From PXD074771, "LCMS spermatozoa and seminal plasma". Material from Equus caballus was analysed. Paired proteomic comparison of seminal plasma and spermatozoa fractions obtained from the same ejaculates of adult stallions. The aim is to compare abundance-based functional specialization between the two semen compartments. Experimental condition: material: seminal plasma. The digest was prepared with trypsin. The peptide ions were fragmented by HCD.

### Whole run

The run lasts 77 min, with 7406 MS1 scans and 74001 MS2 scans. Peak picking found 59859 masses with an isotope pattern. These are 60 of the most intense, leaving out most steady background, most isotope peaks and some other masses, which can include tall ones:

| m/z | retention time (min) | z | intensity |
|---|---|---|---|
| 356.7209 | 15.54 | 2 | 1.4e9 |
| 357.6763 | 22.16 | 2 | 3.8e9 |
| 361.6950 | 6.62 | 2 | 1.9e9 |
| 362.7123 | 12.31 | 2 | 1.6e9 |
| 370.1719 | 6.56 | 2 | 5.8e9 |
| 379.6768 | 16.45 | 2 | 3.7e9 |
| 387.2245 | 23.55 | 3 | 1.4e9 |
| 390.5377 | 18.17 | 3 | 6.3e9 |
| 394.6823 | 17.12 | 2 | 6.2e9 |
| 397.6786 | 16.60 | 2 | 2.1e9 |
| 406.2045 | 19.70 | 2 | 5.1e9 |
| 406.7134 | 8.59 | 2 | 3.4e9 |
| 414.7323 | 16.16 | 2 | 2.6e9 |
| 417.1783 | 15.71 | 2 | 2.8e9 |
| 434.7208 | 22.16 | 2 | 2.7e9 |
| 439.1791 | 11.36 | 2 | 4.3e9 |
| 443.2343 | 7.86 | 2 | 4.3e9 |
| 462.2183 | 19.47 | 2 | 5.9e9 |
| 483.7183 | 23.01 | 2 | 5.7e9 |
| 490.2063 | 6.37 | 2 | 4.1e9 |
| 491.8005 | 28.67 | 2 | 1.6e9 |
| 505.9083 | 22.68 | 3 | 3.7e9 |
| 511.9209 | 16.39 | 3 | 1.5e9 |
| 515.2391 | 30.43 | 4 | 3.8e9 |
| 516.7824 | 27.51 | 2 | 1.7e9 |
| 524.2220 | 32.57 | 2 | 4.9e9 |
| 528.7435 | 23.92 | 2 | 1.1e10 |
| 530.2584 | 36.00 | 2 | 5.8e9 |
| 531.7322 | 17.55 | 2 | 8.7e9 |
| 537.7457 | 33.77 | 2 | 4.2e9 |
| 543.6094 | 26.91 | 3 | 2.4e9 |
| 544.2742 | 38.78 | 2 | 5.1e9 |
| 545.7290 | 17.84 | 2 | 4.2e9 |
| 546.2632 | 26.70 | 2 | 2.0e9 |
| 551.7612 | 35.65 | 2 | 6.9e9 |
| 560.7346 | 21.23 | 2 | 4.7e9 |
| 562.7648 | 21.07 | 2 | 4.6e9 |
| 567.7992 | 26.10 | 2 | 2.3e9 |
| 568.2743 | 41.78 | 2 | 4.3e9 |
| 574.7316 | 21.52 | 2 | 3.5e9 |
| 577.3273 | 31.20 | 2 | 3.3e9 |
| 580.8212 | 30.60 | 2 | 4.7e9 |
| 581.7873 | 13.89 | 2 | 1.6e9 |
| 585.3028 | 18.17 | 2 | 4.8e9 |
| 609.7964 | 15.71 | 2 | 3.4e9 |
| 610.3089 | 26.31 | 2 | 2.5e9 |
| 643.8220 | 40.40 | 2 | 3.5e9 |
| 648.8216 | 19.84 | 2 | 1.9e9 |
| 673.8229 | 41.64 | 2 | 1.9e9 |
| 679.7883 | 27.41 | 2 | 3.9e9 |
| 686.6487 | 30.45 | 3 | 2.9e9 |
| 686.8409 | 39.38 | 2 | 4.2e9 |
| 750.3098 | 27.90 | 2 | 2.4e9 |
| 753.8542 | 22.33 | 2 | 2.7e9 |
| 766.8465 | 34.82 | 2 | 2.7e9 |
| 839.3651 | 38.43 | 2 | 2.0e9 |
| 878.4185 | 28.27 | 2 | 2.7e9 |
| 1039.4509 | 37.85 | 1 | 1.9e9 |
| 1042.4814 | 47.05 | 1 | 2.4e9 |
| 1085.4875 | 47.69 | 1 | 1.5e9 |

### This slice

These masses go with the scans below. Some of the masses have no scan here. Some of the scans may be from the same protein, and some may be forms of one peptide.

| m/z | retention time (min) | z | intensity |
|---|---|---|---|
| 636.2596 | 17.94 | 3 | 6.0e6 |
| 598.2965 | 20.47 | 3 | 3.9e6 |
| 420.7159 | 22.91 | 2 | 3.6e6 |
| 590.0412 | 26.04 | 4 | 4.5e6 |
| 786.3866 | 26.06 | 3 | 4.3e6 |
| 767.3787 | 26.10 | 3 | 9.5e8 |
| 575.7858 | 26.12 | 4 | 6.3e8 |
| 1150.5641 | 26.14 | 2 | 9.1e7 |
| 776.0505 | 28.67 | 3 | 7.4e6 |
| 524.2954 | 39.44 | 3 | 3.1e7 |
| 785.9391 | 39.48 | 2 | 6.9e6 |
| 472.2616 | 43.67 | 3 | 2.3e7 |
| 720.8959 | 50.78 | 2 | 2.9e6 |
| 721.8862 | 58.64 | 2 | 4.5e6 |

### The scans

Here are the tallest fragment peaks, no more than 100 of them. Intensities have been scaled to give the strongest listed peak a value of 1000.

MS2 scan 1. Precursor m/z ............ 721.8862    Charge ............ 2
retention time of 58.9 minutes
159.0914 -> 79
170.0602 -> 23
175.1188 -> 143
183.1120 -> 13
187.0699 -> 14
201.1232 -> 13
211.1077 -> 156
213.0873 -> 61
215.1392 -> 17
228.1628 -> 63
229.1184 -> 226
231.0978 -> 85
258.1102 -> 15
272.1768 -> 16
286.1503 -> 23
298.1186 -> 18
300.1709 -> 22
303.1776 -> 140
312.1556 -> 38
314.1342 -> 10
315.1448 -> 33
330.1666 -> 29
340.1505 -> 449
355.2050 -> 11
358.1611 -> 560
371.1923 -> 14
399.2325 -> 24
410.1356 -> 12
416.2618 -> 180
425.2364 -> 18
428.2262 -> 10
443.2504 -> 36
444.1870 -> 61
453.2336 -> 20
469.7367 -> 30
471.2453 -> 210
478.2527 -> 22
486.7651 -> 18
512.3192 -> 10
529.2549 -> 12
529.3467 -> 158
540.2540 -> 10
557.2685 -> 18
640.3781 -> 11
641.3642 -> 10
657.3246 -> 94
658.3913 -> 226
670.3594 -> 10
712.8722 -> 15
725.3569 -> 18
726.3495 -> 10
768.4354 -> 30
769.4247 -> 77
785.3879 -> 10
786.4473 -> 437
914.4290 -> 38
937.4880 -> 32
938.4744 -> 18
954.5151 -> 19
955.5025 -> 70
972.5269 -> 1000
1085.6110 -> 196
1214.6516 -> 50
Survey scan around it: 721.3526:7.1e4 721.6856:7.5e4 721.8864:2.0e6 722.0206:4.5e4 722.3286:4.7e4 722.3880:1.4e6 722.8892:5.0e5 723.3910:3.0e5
Peak labels: Imm-W at 159.0914 | y1 at 175.1188 | a2 at 201.1232 | b2-H2O at 211.1077 | int(TE-H2O) at 213.0873 | b2 at 229.1184 | int(TE) at 231.0978 | int(QE) at 258.1102 | int(IW-CO) at 272.1768 | y2-NH3 at 286.1503 | int(IW) at 300.1709 | y2 at 303.1776 | int(WQ) at 315.1448 | a3 at 330.1666 | b3-H2O at 340.1505 | b3 at 358.1611 | int(QEL) at 371.1923 | y3-NH3 at 399.2325 | y3 at 416.2618 | int(IWQ) at 428.2262 | a4 at 443.2504 | int(WQE) at 444.1870 | b4-H2O at 453.2336 | b4 at 471.2453 | y7-NH3++ at 478.2527 | y7++ at 486.7651 | y4-NH3 at 512.3192 | y4 at 529.3467 | int(EIWQ) at 557.2685 | y5-H2O at 640.3781 | y5-NH3 at 641.3642 | b5 at 657.3246 | y5 at 658.3913 | y6-H2O at 768.4354 | y6-NH3 at 769.4247 | b6 at 785.3879 | y6 at 786.4473 | b7 at 914.4290 | y7-H2O at 954.5151 | y7-NH3 at 955.5025 | y7 at 972.5269 | y8 at 1085.6110 | y9 at 1214.6516
Leading candidate: [+27.9949]-VTEIWQELLQR (confidence 85%) or something unlisted (confidence 15%)
Protein: Superoxide dismutase [Cu-Zn] (SOD3, A0A9L0SUY6)

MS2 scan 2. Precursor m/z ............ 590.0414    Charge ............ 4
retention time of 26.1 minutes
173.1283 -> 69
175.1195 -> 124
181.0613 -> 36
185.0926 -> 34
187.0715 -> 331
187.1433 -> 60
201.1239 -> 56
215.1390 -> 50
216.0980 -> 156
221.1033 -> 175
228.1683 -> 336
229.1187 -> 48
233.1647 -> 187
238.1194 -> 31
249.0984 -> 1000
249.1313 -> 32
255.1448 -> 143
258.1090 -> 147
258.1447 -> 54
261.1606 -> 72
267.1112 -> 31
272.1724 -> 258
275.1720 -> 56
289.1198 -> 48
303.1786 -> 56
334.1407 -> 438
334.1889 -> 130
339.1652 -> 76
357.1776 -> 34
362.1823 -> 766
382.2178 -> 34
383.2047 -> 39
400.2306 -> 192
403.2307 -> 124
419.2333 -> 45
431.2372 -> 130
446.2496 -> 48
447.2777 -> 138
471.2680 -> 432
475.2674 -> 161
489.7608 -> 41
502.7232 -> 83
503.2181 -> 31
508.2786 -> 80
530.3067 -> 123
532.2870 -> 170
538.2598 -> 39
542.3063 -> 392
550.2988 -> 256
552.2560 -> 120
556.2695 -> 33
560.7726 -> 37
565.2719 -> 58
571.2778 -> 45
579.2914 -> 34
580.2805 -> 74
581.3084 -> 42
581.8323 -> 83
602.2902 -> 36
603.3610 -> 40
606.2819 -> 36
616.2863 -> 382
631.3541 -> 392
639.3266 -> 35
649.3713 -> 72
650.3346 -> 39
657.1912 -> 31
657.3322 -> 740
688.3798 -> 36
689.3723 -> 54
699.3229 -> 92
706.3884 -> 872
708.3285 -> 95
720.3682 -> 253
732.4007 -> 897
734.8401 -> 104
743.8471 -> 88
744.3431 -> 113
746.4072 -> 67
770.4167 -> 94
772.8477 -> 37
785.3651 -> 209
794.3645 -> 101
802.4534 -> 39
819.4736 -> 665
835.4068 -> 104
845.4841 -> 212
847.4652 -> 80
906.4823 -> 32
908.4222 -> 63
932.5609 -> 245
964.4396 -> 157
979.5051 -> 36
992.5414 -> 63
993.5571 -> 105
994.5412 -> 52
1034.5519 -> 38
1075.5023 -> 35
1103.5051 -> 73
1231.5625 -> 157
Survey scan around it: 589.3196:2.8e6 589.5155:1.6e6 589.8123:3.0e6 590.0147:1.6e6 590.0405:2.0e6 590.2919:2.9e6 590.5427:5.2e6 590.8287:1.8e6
Peak labels: y1 at 175.1195 | b2 at 187.0715 | y2-NH3 at 255.1448 | b3 at 258.1090 | y2 at 272.1724 | int(PSAT) at 357.1776 | y3-H2O at 382.2178 | y3-NH3 at 383.2047 | y3 at 400.2306 | y4 at 471.2680 | b9++ at 502.7232 | y5 at 542.3063 | b10++ at 552.2560 | b6 at 579.2914 | b11++ at 616.2863 | y6-H2O at 639.3266 | y6 at 657.3322 | b13-H2O++ at 699.3229 | b13++ at 708.3285 | b14-H2O++ at 734.8401 | b14++ at 743.8471 | b14++ isotope at 744.3431 | y7 at 770.4167 | b15-H2O++ at 785.3651 | b15++ at 794.3645 | b17++ at 908.4222 | b10 at 1103.5051 | b11 at 1231.5625
Leading candidate: DAALHAAC[+57.0215]H[+57.0215]VQPSATLDAAQPR (confidence 50%) or DAALH[+57.0215]AAC[+57.0215]HVQPSATLDAAQPR (confidence 25%) or something unlisted (confidence 25%)
Protein: Superoxide dismutase [Cu-Zn] (SOD3, A0A9L0SUY6), if the peptide is right

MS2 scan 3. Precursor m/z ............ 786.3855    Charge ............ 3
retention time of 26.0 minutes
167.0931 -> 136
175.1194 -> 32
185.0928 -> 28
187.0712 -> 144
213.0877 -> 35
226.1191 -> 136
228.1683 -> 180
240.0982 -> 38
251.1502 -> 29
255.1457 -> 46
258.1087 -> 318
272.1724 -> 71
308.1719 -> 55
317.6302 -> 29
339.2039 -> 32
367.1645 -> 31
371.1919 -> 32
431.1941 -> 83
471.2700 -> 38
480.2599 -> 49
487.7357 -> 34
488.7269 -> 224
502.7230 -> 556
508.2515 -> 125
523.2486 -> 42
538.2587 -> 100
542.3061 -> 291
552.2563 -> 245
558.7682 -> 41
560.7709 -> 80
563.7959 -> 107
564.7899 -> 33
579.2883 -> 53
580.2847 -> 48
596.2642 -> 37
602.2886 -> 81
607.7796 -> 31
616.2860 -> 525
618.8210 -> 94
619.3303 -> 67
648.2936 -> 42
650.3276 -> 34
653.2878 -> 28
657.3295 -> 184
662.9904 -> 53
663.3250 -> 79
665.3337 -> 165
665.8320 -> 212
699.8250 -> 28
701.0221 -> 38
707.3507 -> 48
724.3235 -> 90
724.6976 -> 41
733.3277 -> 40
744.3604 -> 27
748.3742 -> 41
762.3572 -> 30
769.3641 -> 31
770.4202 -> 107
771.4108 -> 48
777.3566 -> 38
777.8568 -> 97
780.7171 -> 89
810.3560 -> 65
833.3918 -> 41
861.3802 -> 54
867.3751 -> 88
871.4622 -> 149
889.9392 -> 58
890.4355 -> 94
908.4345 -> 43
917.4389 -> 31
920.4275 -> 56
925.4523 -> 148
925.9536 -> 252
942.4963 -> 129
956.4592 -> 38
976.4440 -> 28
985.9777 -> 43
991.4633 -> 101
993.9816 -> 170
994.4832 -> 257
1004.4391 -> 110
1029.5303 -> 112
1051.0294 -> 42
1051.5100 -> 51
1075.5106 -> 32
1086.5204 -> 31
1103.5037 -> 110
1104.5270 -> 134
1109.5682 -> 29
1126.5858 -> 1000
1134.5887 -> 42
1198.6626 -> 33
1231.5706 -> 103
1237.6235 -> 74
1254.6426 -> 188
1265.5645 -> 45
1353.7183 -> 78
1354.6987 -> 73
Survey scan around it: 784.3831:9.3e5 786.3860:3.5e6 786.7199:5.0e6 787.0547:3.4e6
Peak labels: y1 at 175.1194 | int(PS) at 185.0928 | b2 at 187.0712 | int(QP) at 226.1191 | b3-H2O at 240.0982 | int(LH) at 251.1502 | y2-NH3 at 255.1457 | b3 at 258.1087 | y2 at 272.1724 | b4 at 371.1919 | y4 at 471.2700 | a5 at 480.2599 | b9++ at 502.7230 | b5 at 508.2515 | y5 at 542.3061 | b10++ at 552.2563 | y11++ at 563.7959 | b6 at 579.2883 | b11-NH3++ at 607.7796 | b11++ at 616.2860 | y12-H2O++ at 618.8210 | b7 at 650.3276 | y6 at 657.3295 | y7 at 770.4202 | parent-NH3+++ at 780.7171 | b8 at 810.3560 | y8 at 871.4622 | y16++ at 889.9392 | y16++ isotope at 890.4355 | b17++ at 908.4345 | y17++ at 925.4523 | y17++ isotope at 925.9536 | y9 at 942.4963 | a9 at 976.4440 | y18++ at 993.9816 | y18++ isotope at 994.4832 | b9 at 1004.4391 | y10 at 1029.5303 | a10 at 1075.5106 | b10 at 1103.5037 | y11-NH3 at 1109.5682 | y11 at 1126.5858 | b11 at 1231.5706 | y12-NH3 at 1237.6235 | y12 at 1254.6426 | y13 at 1353.7183
Leading candidate: DAALHAAC[+57.0215]H[+57.0215]VQPSATLDAAQPR (confidence 75%) or something unlisted (confidence 25%)
Protein: Superoxide dismutase [Cu-Zn] (SOD3, A0A9L0SUY6), if the peptide is right

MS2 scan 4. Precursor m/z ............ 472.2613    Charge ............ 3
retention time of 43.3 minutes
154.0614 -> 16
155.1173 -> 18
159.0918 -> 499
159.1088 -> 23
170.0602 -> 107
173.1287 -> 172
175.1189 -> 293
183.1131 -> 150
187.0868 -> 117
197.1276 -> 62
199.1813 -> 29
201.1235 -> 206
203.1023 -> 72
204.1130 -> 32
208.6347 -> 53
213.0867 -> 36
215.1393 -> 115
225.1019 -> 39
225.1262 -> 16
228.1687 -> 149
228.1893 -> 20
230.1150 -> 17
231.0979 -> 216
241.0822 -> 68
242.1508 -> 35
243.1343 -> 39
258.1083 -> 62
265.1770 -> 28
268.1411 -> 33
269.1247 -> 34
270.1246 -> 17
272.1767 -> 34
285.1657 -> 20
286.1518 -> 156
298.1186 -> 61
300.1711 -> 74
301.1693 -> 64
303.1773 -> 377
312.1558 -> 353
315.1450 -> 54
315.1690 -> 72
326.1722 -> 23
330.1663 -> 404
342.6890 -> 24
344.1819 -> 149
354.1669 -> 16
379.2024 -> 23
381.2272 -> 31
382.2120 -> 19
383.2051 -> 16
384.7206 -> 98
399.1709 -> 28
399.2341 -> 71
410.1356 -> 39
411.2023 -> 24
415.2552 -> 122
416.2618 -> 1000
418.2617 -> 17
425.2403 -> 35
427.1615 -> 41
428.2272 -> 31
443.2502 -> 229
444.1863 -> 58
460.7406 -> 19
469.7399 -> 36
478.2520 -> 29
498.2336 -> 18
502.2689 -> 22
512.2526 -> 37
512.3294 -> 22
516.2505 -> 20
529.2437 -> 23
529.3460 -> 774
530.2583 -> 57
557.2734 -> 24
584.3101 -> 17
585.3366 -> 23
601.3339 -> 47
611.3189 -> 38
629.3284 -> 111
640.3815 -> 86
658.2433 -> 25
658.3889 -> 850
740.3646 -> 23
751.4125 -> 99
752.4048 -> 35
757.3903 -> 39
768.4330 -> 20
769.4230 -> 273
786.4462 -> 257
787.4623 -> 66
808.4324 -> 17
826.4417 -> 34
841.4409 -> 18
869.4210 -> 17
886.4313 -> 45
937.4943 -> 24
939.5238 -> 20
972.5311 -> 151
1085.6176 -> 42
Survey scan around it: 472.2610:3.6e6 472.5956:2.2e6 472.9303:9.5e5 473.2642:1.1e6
Against scan 1, the neutral mass is about 28.00 Da lighter. The peaks in common include that scan's y1, y2, y3, y4, y5, y6, y7 and y8. Moved by the same mass: that scan's b2 to 201.1235, b3 to 330.1663, b4 to 443.2502, b5 to 629.3284, b6 to 757.3903.
Peak labels: Imm-W at 159.0918 | a2 at 173.1287 | y1 at 175.1189 | b2-H2O at 183.1131 | b2 at 201.1235 | int(TE-CO) at 203.1023 | y3++ at 208.6347 | int(TE-H2O) at 213.0867 | int(EI-CO) at 215.1393 | int(QE-CO) at 230.1150 | int(TE) at 231.0979 | int(LQ) at 242.1508 | int(EI) at 243.1343 | int(QE) at 258.1083 | y4++ at 265.1770 | int(IW-CO) at 272.1767 | y2-H2O at 285.1657 | y2-NH3 at 286.1518 | int(IW) at 300.1711 | y2 at 303.1773 | b3-H2O at 312.1558 | int(WQ) at 315.1450 | int(TEI-H2O) at 326.1722 | b3 at 330.1663 | int(TEI) at 344.1819 | y6-H2O++ at 384.7206 | y3-NH3 at 399.2341 | a4 at 415.2552 | y3 at 416.2618 | b4-H2O at 425.2403 | int(IWQ) at 428.2272 | b4 at 443.2502 | int(WQE) at 444.1863 | y7-NH3++ at 478.2520 | y4 at 529.3460 | int(TEIW) at 530.2583 | int(EIWQ) at 557.2734 | a5 at 601.3339 | b5-H2O at 611.3189 | b5 at 629.3284 | y5-H2O at 640.3815 | y5 at 658.3889 | b6-NH3 at 740.3646 | b6 at 757.3903 | y6-H2O at 768.4330 | y6-NH3 at 769.4230 | y6 at 786.4462 | b7 at 886.4313 | y7 at 972.5311 | y8 at 1085.6176
Leading candidate: VTEIWQELLQR (confidence 99%)
Protein: Superoxide dismutase [Cu-Zn] (SOD3, A0A9L0SUY6)

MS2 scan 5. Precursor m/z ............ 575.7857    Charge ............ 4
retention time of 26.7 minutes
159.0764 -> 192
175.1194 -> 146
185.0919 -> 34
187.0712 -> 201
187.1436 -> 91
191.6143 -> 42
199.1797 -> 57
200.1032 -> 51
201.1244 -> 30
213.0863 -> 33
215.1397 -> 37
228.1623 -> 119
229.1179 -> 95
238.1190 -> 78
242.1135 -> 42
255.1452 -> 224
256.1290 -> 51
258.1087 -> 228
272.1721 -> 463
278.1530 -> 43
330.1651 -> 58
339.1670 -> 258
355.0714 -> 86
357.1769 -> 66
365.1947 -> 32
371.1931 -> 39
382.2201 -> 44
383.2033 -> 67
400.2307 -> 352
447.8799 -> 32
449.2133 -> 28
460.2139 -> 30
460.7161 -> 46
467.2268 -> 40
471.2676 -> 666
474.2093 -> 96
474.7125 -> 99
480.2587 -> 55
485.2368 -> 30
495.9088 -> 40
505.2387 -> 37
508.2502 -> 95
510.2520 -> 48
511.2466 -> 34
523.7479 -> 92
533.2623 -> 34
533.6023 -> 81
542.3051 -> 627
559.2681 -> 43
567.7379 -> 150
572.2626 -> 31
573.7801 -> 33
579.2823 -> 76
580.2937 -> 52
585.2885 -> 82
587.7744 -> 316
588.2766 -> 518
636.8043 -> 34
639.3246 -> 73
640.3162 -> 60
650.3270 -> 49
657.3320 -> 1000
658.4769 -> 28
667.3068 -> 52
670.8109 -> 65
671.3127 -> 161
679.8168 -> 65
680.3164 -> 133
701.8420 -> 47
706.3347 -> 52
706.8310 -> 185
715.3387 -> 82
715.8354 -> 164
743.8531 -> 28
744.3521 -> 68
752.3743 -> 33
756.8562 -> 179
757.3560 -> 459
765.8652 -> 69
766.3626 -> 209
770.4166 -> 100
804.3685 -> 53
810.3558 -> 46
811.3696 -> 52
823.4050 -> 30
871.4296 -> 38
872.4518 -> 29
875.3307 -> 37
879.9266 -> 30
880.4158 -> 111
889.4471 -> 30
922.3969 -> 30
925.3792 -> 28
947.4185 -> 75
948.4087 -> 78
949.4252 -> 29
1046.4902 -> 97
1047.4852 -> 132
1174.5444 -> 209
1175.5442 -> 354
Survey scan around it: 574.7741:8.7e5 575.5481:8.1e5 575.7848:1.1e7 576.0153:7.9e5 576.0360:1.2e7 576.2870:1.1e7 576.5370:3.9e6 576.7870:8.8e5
Peak labels: a2 at 159.0764 | y1 at 175.1194 | int(PS) at 185.0919 | b2 at 187.0712 | int(TL-CO) at 187.1436 | int(AQ) at 200.1032 | int(LD-CO) at 201.1244 | int(TL) at 215.1397 | int(LD) at 229.1179 | int(PSA-H2O) at 238.1190 | y2-NH3 at 255.1452 | int(PSA) at 256.1290 | b3 at 258.1087 | y2 at 272.1721 | int(TLD) at 330.1651 | int(PSAT) at 357.1769 | int(HVQ) at 365.1947 | b4 at 371.1931 | y3-H2O at 382.2201 | y3-NH3 at 383.2033 | y3 at 400.2307 | y4 at 471.2676 | b9++ at 474.2093 | b9++ isotope at 474.7125 | a5 at 480.2587 | b5 at 508.2502 | b10++ at 523.7479 | y5 at 542.3051 | b6 at 579.2823 | int(PSATLD) at 585.2885 | b11++ at 587.7744 | y6-H2O at 639.3246 | b7 at 650.3270 | y6 at 657.3320 | b13-H2O++ at 670.8109 | b13-NH3++ at 671.3127 | b13++ at 679.8168 | b14-H2O++ at 706.3347 | b14-NH3++ at 706.8310 | b14++ at 715.3387 | b15-H2O++ at 756.8562 | b15-NH3++ at 757.3560 | b15++ at 765.8652 | y7 at 770.4166 | b8 at 810.3558 | b17++ at 879.9266 | b9 at 947.4185 | b10 at 1046.4902 | b11 at 1174.5444
Leading candidate: DAALHAAC[+57.0215]HVQPSATLDAAQPR (confidence 99%)
Protein: Superoxide dismutase [Cu-Zn] (SOD3, A0A9L0SUY6)

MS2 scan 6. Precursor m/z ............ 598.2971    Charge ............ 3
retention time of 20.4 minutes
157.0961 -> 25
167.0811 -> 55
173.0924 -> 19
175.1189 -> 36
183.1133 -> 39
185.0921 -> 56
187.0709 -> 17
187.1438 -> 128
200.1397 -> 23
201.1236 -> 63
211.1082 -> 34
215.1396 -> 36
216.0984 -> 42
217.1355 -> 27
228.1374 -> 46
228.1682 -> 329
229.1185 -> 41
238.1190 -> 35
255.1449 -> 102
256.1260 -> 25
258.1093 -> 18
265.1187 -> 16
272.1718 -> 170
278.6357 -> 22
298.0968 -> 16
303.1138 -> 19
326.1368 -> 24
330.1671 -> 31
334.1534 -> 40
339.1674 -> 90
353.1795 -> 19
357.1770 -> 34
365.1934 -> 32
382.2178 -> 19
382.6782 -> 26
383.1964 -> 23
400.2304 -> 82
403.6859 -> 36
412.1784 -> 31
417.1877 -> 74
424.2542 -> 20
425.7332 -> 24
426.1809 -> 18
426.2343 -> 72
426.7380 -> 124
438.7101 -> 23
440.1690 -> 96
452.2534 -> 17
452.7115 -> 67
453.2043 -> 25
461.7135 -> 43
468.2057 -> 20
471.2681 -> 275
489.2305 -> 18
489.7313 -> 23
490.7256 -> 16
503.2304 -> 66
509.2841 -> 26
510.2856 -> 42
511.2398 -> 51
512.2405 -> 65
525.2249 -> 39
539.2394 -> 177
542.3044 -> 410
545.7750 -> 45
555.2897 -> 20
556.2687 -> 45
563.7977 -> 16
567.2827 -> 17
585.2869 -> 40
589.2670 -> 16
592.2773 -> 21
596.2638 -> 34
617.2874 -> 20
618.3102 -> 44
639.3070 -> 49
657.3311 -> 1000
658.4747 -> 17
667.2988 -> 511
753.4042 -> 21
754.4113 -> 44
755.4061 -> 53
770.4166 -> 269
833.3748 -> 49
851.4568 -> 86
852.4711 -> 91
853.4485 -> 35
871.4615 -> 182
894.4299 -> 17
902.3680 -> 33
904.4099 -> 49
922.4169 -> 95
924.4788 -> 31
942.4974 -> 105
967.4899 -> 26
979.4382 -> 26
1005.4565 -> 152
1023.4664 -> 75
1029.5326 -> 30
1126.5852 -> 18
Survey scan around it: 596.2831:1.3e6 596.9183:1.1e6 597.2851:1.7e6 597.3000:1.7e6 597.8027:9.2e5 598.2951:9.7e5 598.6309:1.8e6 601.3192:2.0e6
Against scan 5, the neutral mass is about 507.24 Da lighter. Shared peaks include that scan's y1, y2, y3, y4, y5, y6 and y7. Shifted by that mass, divided by the ion's charge: scan 5's b8 to 303.1138 (b3 here), b9 to 440.1690 (b4 here), b10 to 539.2394 (b5 here), b11 to 667.2988 (b6 here), b11++ to 334.1534 (b6++ here).
Peak labels: int(PS-CO) at 157.0961 | int(PS-H2O) at 167.0811 | int(AT) at 173.0924 | y1 at 175.1189 | int(PS) at 185.0921 | int(DA) at 187.0709 | int(TL-CO) at 187.1438 | int(LD-CO) at 201.1236 | int(TL) at 215.1396 | int(LD) at 229.1185 | y2-NH3 at 255.1449 | int(DAA) at 258.1093 | y2 at 272.1718 | int(C[+57.0215]H) at 298.0968 | b3 at 303.1138 | int(TLD) at 330.1671 | b6++ at 334.1534 | int(PSAT) at 357.1770 | int(HVQ) at 365.1934 | y3-H2O at 382.2178 | b7++ at 382.6782 | y3 at 400.2304 | a4 at 412.1784 | b8-H2O++ at 417.1877 | b4 at 440.1690 | b9-H2O++ at 452.7115 | b9-NH3++ at 453.2043 | b9++ at 461.7135 | int(AC[+57.0215]HV) at 468.2057 | y4 at 471.2681 | b10-H2O++ at 503.2304 | b10++ at 512.2405 | int(C[+57.0215]HVQ) at 525.2249 | b5 at 539.2394 | y5 at 542.3044 | y11++ at 563.7977 | int(PSATLD) at 585.2869 | b12-H2O++ at 617.2874 | a6 at 639.3070 | y6 at 657.3311 | b6 at 667.2988 | y7 at 770.4166 | b8-H2O at 833.3748 | y8-H2O at 853.4485 | y8 at 871.4615 | a9 at 894.4299 | b9-H2O at 904.4099 | b9 at 922.4169 | y9 at 942.4974 | b10-H2O at 1005.4565 | b10 at 1023.4664 | y10 at 1029.5326 | y11 at 1126.5852
Leading candidate: AAC[+57.0215]HVQPSATLDAAQPR (confidence 99%)
Protein: Superoxide dismutase [Cu-Zn] (SOD3, A0A9L0SUY6)

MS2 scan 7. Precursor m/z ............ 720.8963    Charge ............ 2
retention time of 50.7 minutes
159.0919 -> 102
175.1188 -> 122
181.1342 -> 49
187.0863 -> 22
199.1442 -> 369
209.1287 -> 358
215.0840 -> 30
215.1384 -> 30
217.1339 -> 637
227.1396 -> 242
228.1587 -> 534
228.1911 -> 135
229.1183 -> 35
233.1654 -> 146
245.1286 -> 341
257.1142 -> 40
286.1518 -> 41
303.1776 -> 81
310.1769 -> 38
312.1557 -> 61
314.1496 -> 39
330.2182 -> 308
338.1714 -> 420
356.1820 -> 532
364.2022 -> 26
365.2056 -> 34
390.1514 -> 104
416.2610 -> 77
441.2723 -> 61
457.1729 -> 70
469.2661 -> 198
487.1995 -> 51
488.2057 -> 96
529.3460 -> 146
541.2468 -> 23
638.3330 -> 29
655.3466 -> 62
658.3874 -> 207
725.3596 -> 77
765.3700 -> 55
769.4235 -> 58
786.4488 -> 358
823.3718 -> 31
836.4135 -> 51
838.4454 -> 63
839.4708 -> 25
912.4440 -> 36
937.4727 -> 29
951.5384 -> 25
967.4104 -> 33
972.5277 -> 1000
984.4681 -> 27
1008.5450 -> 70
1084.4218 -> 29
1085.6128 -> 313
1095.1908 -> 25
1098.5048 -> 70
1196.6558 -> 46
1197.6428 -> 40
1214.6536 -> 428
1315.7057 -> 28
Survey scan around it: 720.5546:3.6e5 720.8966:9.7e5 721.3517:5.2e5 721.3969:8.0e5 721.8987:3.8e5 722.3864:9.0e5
Relative to scan 4, the neutral mass is about 26.02 Da heavier. The peaks in common include that scan's y1, y2, y3, y4, y5, y6, y7 and y8. Moved by the same mass: that scan's b2 to 227.1396, b3 to 356.1820, b4 to 469.2661, b5 to 655.3466, b7 to 912.4440.
Peak labels: Imm-W at 159.0919 | y1 at 175.1188 | a2 at 199.1442 | b2-H2O at 209.1287 | b2 at 227.1396 | y2-NH3 at 286.1518 | y2 at 303.1776 | b3-H2O at 338.1714 | b3 at 356.1820 | y3 at 416.2610 | a4 at 441.2723 | b4 at 469.2661 | y4 at 529.3460 | b5 at 655.3466 | y5 at 658.3874 | y6-NH3 at 769.4235 | y6 at 786.4488 | b7 at 912.4440 | y7 at 972.5277 | y8 at 1085.6128 | y9-H2O at 1196.6558 | y9 at 1214.6536 | y10 at 1315.7057
Leading candidate: [+26.0157]-VTEIWQELLQR (confidence 85%) or something unlisted (confidence 15%)
Protein: Superoxide dismutase [Cu-Zn] (SOD3, A0A9L0SUY6)

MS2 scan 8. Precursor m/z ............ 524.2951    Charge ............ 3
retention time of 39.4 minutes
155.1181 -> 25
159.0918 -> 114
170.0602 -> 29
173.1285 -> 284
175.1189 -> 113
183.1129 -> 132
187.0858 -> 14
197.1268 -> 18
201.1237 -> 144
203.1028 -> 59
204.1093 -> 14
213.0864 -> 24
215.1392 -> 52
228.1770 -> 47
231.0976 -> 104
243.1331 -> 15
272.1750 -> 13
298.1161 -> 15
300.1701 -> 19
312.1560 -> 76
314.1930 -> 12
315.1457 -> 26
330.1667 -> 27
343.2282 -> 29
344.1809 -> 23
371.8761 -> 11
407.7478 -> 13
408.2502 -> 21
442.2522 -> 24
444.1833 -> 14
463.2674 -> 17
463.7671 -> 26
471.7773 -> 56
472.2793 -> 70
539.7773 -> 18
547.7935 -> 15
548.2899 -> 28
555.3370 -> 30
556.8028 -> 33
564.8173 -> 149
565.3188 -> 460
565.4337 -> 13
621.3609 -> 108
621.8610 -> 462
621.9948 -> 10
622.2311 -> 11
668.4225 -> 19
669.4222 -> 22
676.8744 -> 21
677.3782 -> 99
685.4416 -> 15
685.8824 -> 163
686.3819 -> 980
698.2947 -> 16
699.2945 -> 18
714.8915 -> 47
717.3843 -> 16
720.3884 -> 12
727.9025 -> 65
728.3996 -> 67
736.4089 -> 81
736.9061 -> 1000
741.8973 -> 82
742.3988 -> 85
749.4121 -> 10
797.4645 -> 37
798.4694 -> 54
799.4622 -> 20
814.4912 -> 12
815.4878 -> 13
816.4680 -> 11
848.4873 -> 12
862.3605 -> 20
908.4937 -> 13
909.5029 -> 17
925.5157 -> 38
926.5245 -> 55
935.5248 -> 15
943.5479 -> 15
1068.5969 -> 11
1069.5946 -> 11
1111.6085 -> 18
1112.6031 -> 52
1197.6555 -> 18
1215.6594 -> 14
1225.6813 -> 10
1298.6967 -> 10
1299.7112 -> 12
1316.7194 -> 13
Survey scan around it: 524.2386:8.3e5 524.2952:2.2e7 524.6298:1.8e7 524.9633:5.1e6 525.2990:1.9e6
Against scan 4, this peptide measures about 156.10 Da heavier. The peaks in common include scan 4's b2, b3 and y1. Moved by the same mass, divided by the ion's charge: that scan's y4 to 685.4416 (y5 here), y4++ to 343.2282 (y5++ here), y5 to 814.4912 (y6 here).
Peak labels: Imm-W at 159.0918 | a2 at 173.1285 | y1 at 175.1189 | b2-H2O at 183.1129 | b2 at 201.1237 | b3-H2O at 312.1560 | y2-NH3 at 314.1930 | b3 at 330.1667 | y5++ at 343.2282 | int(TEI) at 344.1809 | y6++ at 407.7478 | y3-NH3 at 442.2522 | y7-NH3++ at 463.2674 | y7++ at 471.7773 | y4-NH3 at 555.3370 | y8++ at 564.8173 | y9++ at 621.3609 | y5-NH3 at 668.4225 | y10-H2O++ at 676.8744 | y10-NH3++ at 677.3782 | y5 at 685.4416 | y10++ at 685.8824 | y11-NH3++ at 727.9025 | y11-NH3++ isotope at 728.3996 | y11++ at 736.4089 | y6-NH3 at 797.4645 | y6 at 814.4912 | y7-NH3 at 925.5157 | y8-NH3 at 1111.6085 | b9 at 1112.6031
Leading candidate: VTEIWQELLQRR (confidence 99%)
Protein: Superoxide dismutase [Cu-Zn] (SOD3, A0A9L0SUY6)

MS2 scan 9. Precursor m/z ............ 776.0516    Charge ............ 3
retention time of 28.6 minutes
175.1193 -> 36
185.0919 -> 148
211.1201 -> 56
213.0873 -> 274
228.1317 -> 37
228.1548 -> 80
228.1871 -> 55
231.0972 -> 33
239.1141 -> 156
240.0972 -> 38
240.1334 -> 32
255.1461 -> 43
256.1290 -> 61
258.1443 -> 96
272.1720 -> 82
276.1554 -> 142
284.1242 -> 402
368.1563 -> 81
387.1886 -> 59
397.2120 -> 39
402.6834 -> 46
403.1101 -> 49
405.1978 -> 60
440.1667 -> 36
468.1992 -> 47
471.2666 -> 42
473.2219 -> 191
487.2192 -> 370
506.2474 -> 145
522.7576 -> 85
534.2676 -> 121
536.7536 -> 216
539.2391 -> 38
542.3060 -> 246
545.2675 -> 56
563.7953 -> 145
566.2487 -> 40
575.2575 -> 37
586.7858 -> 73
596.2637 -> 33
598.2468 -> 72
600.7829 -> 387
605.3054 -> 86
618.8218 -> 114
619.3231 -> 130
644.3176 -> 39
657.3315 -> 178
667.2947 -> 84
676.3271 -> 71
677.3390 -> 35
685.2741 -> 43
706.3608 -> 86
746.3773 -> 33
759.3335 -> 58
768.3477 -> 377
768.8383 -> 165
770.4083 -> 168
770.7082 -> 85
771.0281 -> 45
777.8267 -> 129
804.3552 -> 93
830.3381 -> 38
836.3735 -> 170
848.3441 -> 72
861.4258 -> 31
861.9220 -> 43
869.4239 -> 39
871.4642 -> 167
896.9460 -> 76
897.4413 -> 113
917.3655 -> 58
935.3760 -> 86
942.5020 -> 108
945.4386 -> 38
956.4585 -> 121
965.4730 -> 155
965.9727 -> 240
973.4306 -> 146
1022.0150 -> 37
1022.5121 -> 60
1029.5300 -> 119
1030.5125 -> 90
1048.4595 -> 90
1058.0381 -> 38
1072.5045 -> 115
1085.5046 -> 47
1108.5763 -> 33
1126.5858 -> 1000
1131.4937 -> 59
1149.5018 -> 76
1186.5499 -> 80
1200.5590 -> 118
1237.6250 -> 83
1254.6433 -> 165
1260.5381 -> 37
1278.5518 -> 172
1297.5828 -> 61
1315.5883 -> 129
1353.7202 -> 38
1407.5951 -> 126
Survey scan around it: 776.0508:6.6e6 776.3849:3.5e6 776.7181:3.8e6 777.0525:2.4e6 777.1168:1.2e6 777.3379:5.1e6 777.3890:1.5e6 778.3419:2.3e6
Relative to scan 5, this peptide measures about 26.02 Da heavier. Shared peaks include that scan's y1, y2, y4, y5 and y6. Shifted by that mass: that scan's b2 to 213.0873, b3 to 284.1242, b4 to 397.2120, b5 to 534.2676, b6 to 605.3054.
Peak labels: y1 at 175.1193 | a2 at 185.0919 | b2 at 213.0873 | y2-NH3 at 255.1461 | a3 at 256.1290 | y2 at 272.1720 | b3 at 284.1242 | b4 at 397.2120 | int(AC[+57.0215]HV) at 468.1992 | y4 at 471.2666 | b9++ at 487.2192 | b5 at 534.2676 | b10++ at 536.7536 | y5 at 542.3060 | y11++ at 563.7953 | b11++ at 600.7829 | b6 at 605.3054 | y12-H2O++ at 618.8218 | y12-H2O++ isotope at 619.3231 | y6 at 657.3315 | b8 at 836.3735 | y16++ at 861.4258 | y16++ isotope at 861.9220 | y8 at 871.4642 | y17++ at 896.9460 | y17++ isotope at 897.4413 | y9 at 942.5020 | a9 at 945.4386 | y18-H2O++ at 956.4585 | y18++ at 965.4730 | y18++ isotope at 965.9727 | b9 at 973.4306 | y19++ at 1022.0150 | y19++ isotope at 1022.5121 | y10 at 1029.5300 | b10 at 1072.5045 | y11-H2O at 1108.5763 | y11 at 1126.5858 | b11 at 1200.5590 | y12-NH3 at 1237.6250 | y12 at 1254.6433 | y13 at 1353.7202
Leading candidate: [+26.0157]-DAALHAAC[+57.0215]HVQPSATLDAAQPR (confidence 85%) or something unlisted (confidence 15%)
Protein: Superoxide dismutase [Cu-Zn] (SOD3, A0A9L0SUY6)

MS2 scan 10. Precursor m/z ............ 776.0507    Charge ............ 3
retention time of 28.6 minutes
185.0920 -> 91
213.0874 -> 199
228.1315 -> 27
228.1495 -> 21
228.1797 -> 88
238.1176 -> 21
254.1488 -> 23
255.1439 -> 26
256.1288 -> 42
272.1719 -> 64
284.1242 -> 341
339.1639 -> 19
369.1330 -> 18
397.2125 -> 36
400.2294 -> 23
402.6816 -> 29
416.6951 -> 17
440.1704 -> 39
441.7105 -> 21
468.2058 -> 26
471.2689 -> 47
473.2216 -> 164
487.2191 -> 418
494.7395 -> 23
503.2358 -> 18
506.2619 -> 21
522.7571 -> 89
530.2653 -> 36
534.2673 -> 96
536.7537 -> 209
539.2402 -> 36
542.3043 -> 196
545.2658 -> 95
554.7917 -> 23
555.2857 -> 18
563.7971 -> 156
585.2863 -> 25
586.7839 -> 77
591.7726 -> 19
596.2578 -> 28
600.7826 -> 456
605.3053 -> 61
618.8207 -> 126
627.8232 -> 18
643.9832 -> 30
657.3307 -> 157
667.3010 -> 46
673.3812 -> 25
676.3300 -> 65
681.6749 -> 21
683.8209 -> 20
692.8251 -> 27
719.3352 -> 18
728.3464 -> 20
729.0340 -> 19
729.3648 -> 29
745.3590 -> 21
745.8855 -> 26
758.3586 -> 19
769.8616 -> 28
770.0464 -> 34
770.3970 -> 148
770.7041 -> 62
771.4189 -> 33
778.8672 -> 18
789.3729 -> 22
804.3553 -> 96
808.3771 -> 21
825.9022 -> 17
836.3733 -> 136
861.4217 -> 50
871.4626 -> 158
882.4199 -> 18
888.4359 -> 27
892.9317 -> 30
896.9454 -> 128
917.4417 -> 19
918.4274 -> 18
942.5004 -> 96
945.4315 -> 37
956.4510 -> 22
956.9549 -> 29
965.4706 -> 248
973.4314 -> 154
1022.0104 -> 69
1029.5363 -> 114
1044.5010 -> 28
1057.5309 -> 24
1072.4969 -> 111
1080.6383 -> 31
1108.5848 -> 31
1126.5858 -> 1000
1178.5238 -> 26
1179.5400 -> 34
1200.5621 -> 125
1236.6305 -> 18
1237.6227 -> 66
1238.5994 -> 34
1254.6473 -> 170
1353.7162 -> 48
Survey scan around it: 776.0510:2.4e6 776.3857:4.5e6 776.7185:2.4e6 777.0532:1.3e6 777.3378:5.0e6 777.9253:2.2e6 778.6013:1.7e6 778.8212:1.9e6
Same precursor as scan 9 and at about the same time. Recurring here: scan 9's y11, y11++, y12, y13, y16++, y17++, y18++ and y19++.
Peak labels: a2 at 185.0920 | b2 at 213.0874 | y2-NH3 at 255.1439 | a3 at 256.1288 | y2 at 272.1719 | b3 at 284.1242 | int(AC[+57.0215]H) at 369.1330 | b4 at 397.2125 | y3 at 400.2294 | int(HAAC[+57.0215]) at 440.1704 | int(AC[+57.0215]HV) at 468.2058 | y4 at 471.2689 | b9++ at 487.2191 | y10-H2O++ at 506.2619 | b5 at 534.2673 | b10++ at 536.7537 | y5 at 542.3043 | y11-H2O++ at 554.7917 | y11-NH3++ at 555.2857 | y11++ at 563.7971 | int(PSATLD) at 585.2863 | b11-H2O++ at 591.7726 | b11++ at 600.7826 | b6 at 605.3053 | y12-H2O++ at 618.8207 | y12++ at 627.8232 | y6 at 657.3307 | y19+++ at 681.6749 | b13-H2O++ at 683.8209 | b13++ at 692.8251 | b14-H2O++ at 719.3352 | b14++ at 728.3464 | y21+++ at 729.0340 | y21+++ isotope at 729.3648 | y14++ at 745.8855 | b15-H2O++ at 769.8616 | parent-H2O+++ at 770.0464 | b15++ at 778.8672 | a8 at 808.3771 | y15++ at 825.9022 | b8 at 836.3733 | y16++ at 861.4217 | y8 at 871.4626 | y17-NH3++ at 888.4359 | b17++ at 892.9317 | y17++ at 896.9454 | y9 at 942.5004 | a9 at 945.4315 | y18-NH3++ at 956.9549 | y18++ at 965.4706 | b9 at 973.4314 | y19++ at 1022.0104 | y10 at 1029.5363 | a10 at 1044.5010 | y20++ at 1057.5309 | b10 at 1072.4969 | y11-H2O at 1108.5848 | y11 at 1126.5858 | b11 at 1200.5621 | y12-H2O at 1236.6305 | y12-NH3 at 1237.6227 | y12 at 1254.6473 | y13 at 1353.7162
Leading candidate: [+26.0157]-DAALHAAC[+57.0215]HVQPSATLDAAQPR (confidence 85%) or something unlisted (confidence 15%)
Protein: Superoxide dismutase [Cu-Zn] (SOD3, A0A9L0SUY6)

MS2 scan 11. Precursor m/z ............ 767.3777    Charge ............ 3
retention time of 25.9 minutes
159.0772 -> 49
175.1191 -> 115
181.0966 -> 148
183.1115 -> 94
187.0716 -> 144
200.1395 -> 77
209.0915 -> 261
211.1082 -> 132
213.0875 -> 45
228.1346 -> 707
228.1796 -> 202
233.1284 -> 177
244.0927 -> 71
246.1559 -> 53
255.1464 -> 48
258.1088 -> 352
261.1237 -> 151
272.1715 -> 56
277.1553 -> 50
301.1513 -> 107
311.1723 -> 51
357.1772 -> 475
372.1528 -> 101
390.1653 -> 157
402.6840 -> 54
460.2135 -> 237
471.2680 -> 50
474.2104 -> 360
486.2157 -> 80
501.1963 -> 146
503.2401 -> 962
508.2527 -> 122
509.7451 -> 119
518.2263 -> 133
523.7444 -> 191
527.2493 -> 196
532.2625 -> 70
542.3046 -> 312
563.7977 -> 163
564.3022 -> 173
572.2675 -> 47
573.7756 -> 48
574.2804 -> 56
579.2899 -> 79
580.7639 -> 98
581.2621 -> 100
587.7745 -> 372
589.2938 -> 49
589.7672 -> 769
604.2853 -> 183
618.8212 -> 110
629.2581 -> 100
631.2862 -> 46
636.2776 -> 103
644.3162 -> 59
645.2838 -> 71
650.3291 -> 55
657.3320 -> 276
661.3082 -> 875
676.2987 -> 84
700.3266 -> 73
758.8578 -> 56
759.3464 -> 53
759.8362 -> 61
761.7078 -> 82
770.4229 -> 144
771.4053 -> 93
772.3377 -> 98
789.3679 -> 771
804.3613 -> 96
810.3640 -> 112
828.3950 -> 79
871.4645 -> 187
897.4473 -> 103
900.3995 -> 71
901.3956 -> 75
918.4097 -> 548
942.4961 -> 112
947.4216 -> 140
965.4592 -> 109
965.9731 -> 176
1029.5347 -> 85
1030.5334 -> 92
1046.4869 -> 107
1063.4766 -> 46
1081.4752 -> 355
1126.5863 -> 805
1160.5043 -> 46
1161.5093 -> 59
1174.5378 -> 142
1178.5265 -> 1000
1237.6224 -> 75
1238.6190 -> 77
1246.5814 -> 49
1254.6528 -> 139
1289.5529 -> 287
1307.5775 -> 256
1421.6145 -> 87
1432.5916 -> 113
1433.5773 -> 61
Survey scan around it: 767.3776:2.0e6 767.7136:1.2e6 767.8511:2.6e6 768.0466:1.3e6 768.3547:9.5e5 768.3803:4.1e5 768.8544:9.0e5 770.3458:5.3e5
The same neutral mass as scan 5, at another charge. Shared peaks include scan 5's b11, b11++, y1, y2, y4, y5, y6 and y7.
Peak labels: a2 at 159.0772 | y1 at 175.1191 | b2 at 187.0716 | y2-NH3 at 255.1464 | b3 at 258.1088 | y2 at 272.1715 | int(PSAT) at 357.1772 | y4 at 471.2680 | b9++ at 474.2104 | b5 at 508.2527 | b10++ at 523.7444 | y5 at 542.3046 | y11++ at 563.7977 | y11++ isotope at 564.3022 | b6 at 579.2899 | b11++ at 587.7745 | y12-H2O++ at 618.8212 | b7 at 650.3291 | y6 at 657.3320 | parent-NH3+++ at 761.7078 | y7 at 770.4229 | b8 at 810.3640 | y8 at 871.4645 | y9 at 942.4961 | b9 at 947.4216 | y10 at 1029.5347 | y10 isotope at 1030.5334 | b10 at 1046.4869 | y11 at 1126.5863 | b11 at 1174.5378 | y12-NH3 at 1237.6224 | y12-NH3 isotope at 1238.6190 | y12 at 1254.6528
Leading candidate: DAALHAAC[+57.0215]HVQPSATLDAAQPR (confidence 99%)
Protein: Superoxide dismutase [Cu-Zn] (SOD3, A0A9L0SUY6)

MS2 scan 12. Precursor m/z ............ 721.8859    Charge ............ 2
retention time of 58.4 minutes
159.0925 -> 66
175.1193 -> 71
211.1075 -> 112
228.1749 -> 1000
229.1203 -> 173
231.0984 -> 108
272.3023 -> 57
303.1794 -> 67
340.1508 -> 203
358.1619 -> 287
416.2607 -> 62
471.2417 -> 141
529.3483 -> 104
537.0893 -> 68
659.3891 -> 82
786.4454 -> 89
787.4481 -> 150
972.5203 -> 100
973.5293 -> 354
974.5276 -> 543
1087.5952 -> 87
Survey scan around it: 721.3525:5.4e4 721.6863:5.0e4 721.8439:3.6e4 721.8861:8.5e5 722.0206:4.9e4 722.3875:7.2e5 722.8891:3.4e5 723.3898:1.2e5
Same precursor as scan 1. Shared peaks include that scan's b3, b4, y1, y2, y3, y4, y6 and y7.
Peak labels: Imm-W at 159.0925 | y1 at 175.1193 | b2-H2O at 211.1075 | b2 at 229.1203 | y2 at 303.1794 | b3-H2O at 340.1508 | b3 at 358.1619 | y3 at 416.2607 | b4 at 471.2417 | y4 at 529.3483 | y6 at 786.4454 | y7 at 972.5203
Leading candidate: [+27.9949]-VTEIWQELLQR (confidence 85%) or something unlisted (confidence 15%)
Protein: Superoxide dismutase [Cu-Zn] (SOD3, A0A9L0SUY6)

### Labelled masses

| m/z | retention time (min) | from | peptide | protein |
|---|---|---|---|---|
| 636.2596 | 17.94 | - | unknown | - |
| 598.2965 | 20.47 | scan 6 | AAC[+57.0215]HVQPSATLDAAQPR | SOD3 |
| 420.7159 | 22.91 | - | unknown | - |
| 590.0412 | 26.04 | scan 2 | DAALHAAC[+57.0215]H[+57.0215]VQPSATLDAAQPR (only a guess) | SOD3, if the peptide is right |
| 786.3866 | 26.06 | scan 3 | DAALHAAC[+57.0215]H[+57.0215]VQPSATLDAAQPR (uncertain) | SOD3, if the peptide is right |
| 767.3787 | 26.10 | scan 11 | DAALHAAC[+57.0215]HVQPSATLDAAQPR | SOD3 |
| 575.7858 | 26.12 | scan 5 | DAALHAAC[+57.0215]HVQPSATLDAAQPR | SOD3 |
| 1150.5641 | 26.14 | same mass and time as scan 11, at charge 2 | DAALHAAC[+57.0215]HVQPSATLDAAQPR | SOD3 |
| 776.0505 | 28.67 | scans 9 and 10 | [+26.0157]-DAALHAAC[+57.0215]HVQPSATLDAAQPR | SOD3 |
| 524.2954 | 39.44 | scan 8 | VTEIWQELLQRR | SOD3 |
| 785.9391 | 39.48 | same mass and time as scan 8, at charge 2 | VTEIWQELLQRR | SOD3 |
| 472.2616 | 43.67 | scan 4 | VTEIWQELLQR | SOD3 |
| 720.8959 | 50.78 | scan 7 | [+26.0157]-VTEIWQELLQR | SOD3 |
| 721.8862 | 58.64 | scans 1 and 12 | [+27.9949]-VTEIWQELLQR | SOD3 |

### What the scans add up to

- Scans 1, 4, 5, 6, 7, 8, 9, 10, 11 and 12: 4 peptides of Superoxide dismutase [Cu-Zn] (SOD3, A0A9L0SUY6). These scans cover residues 94-105 and 112-133 of its 296 residues. Scans 2 and 3 may belong here too.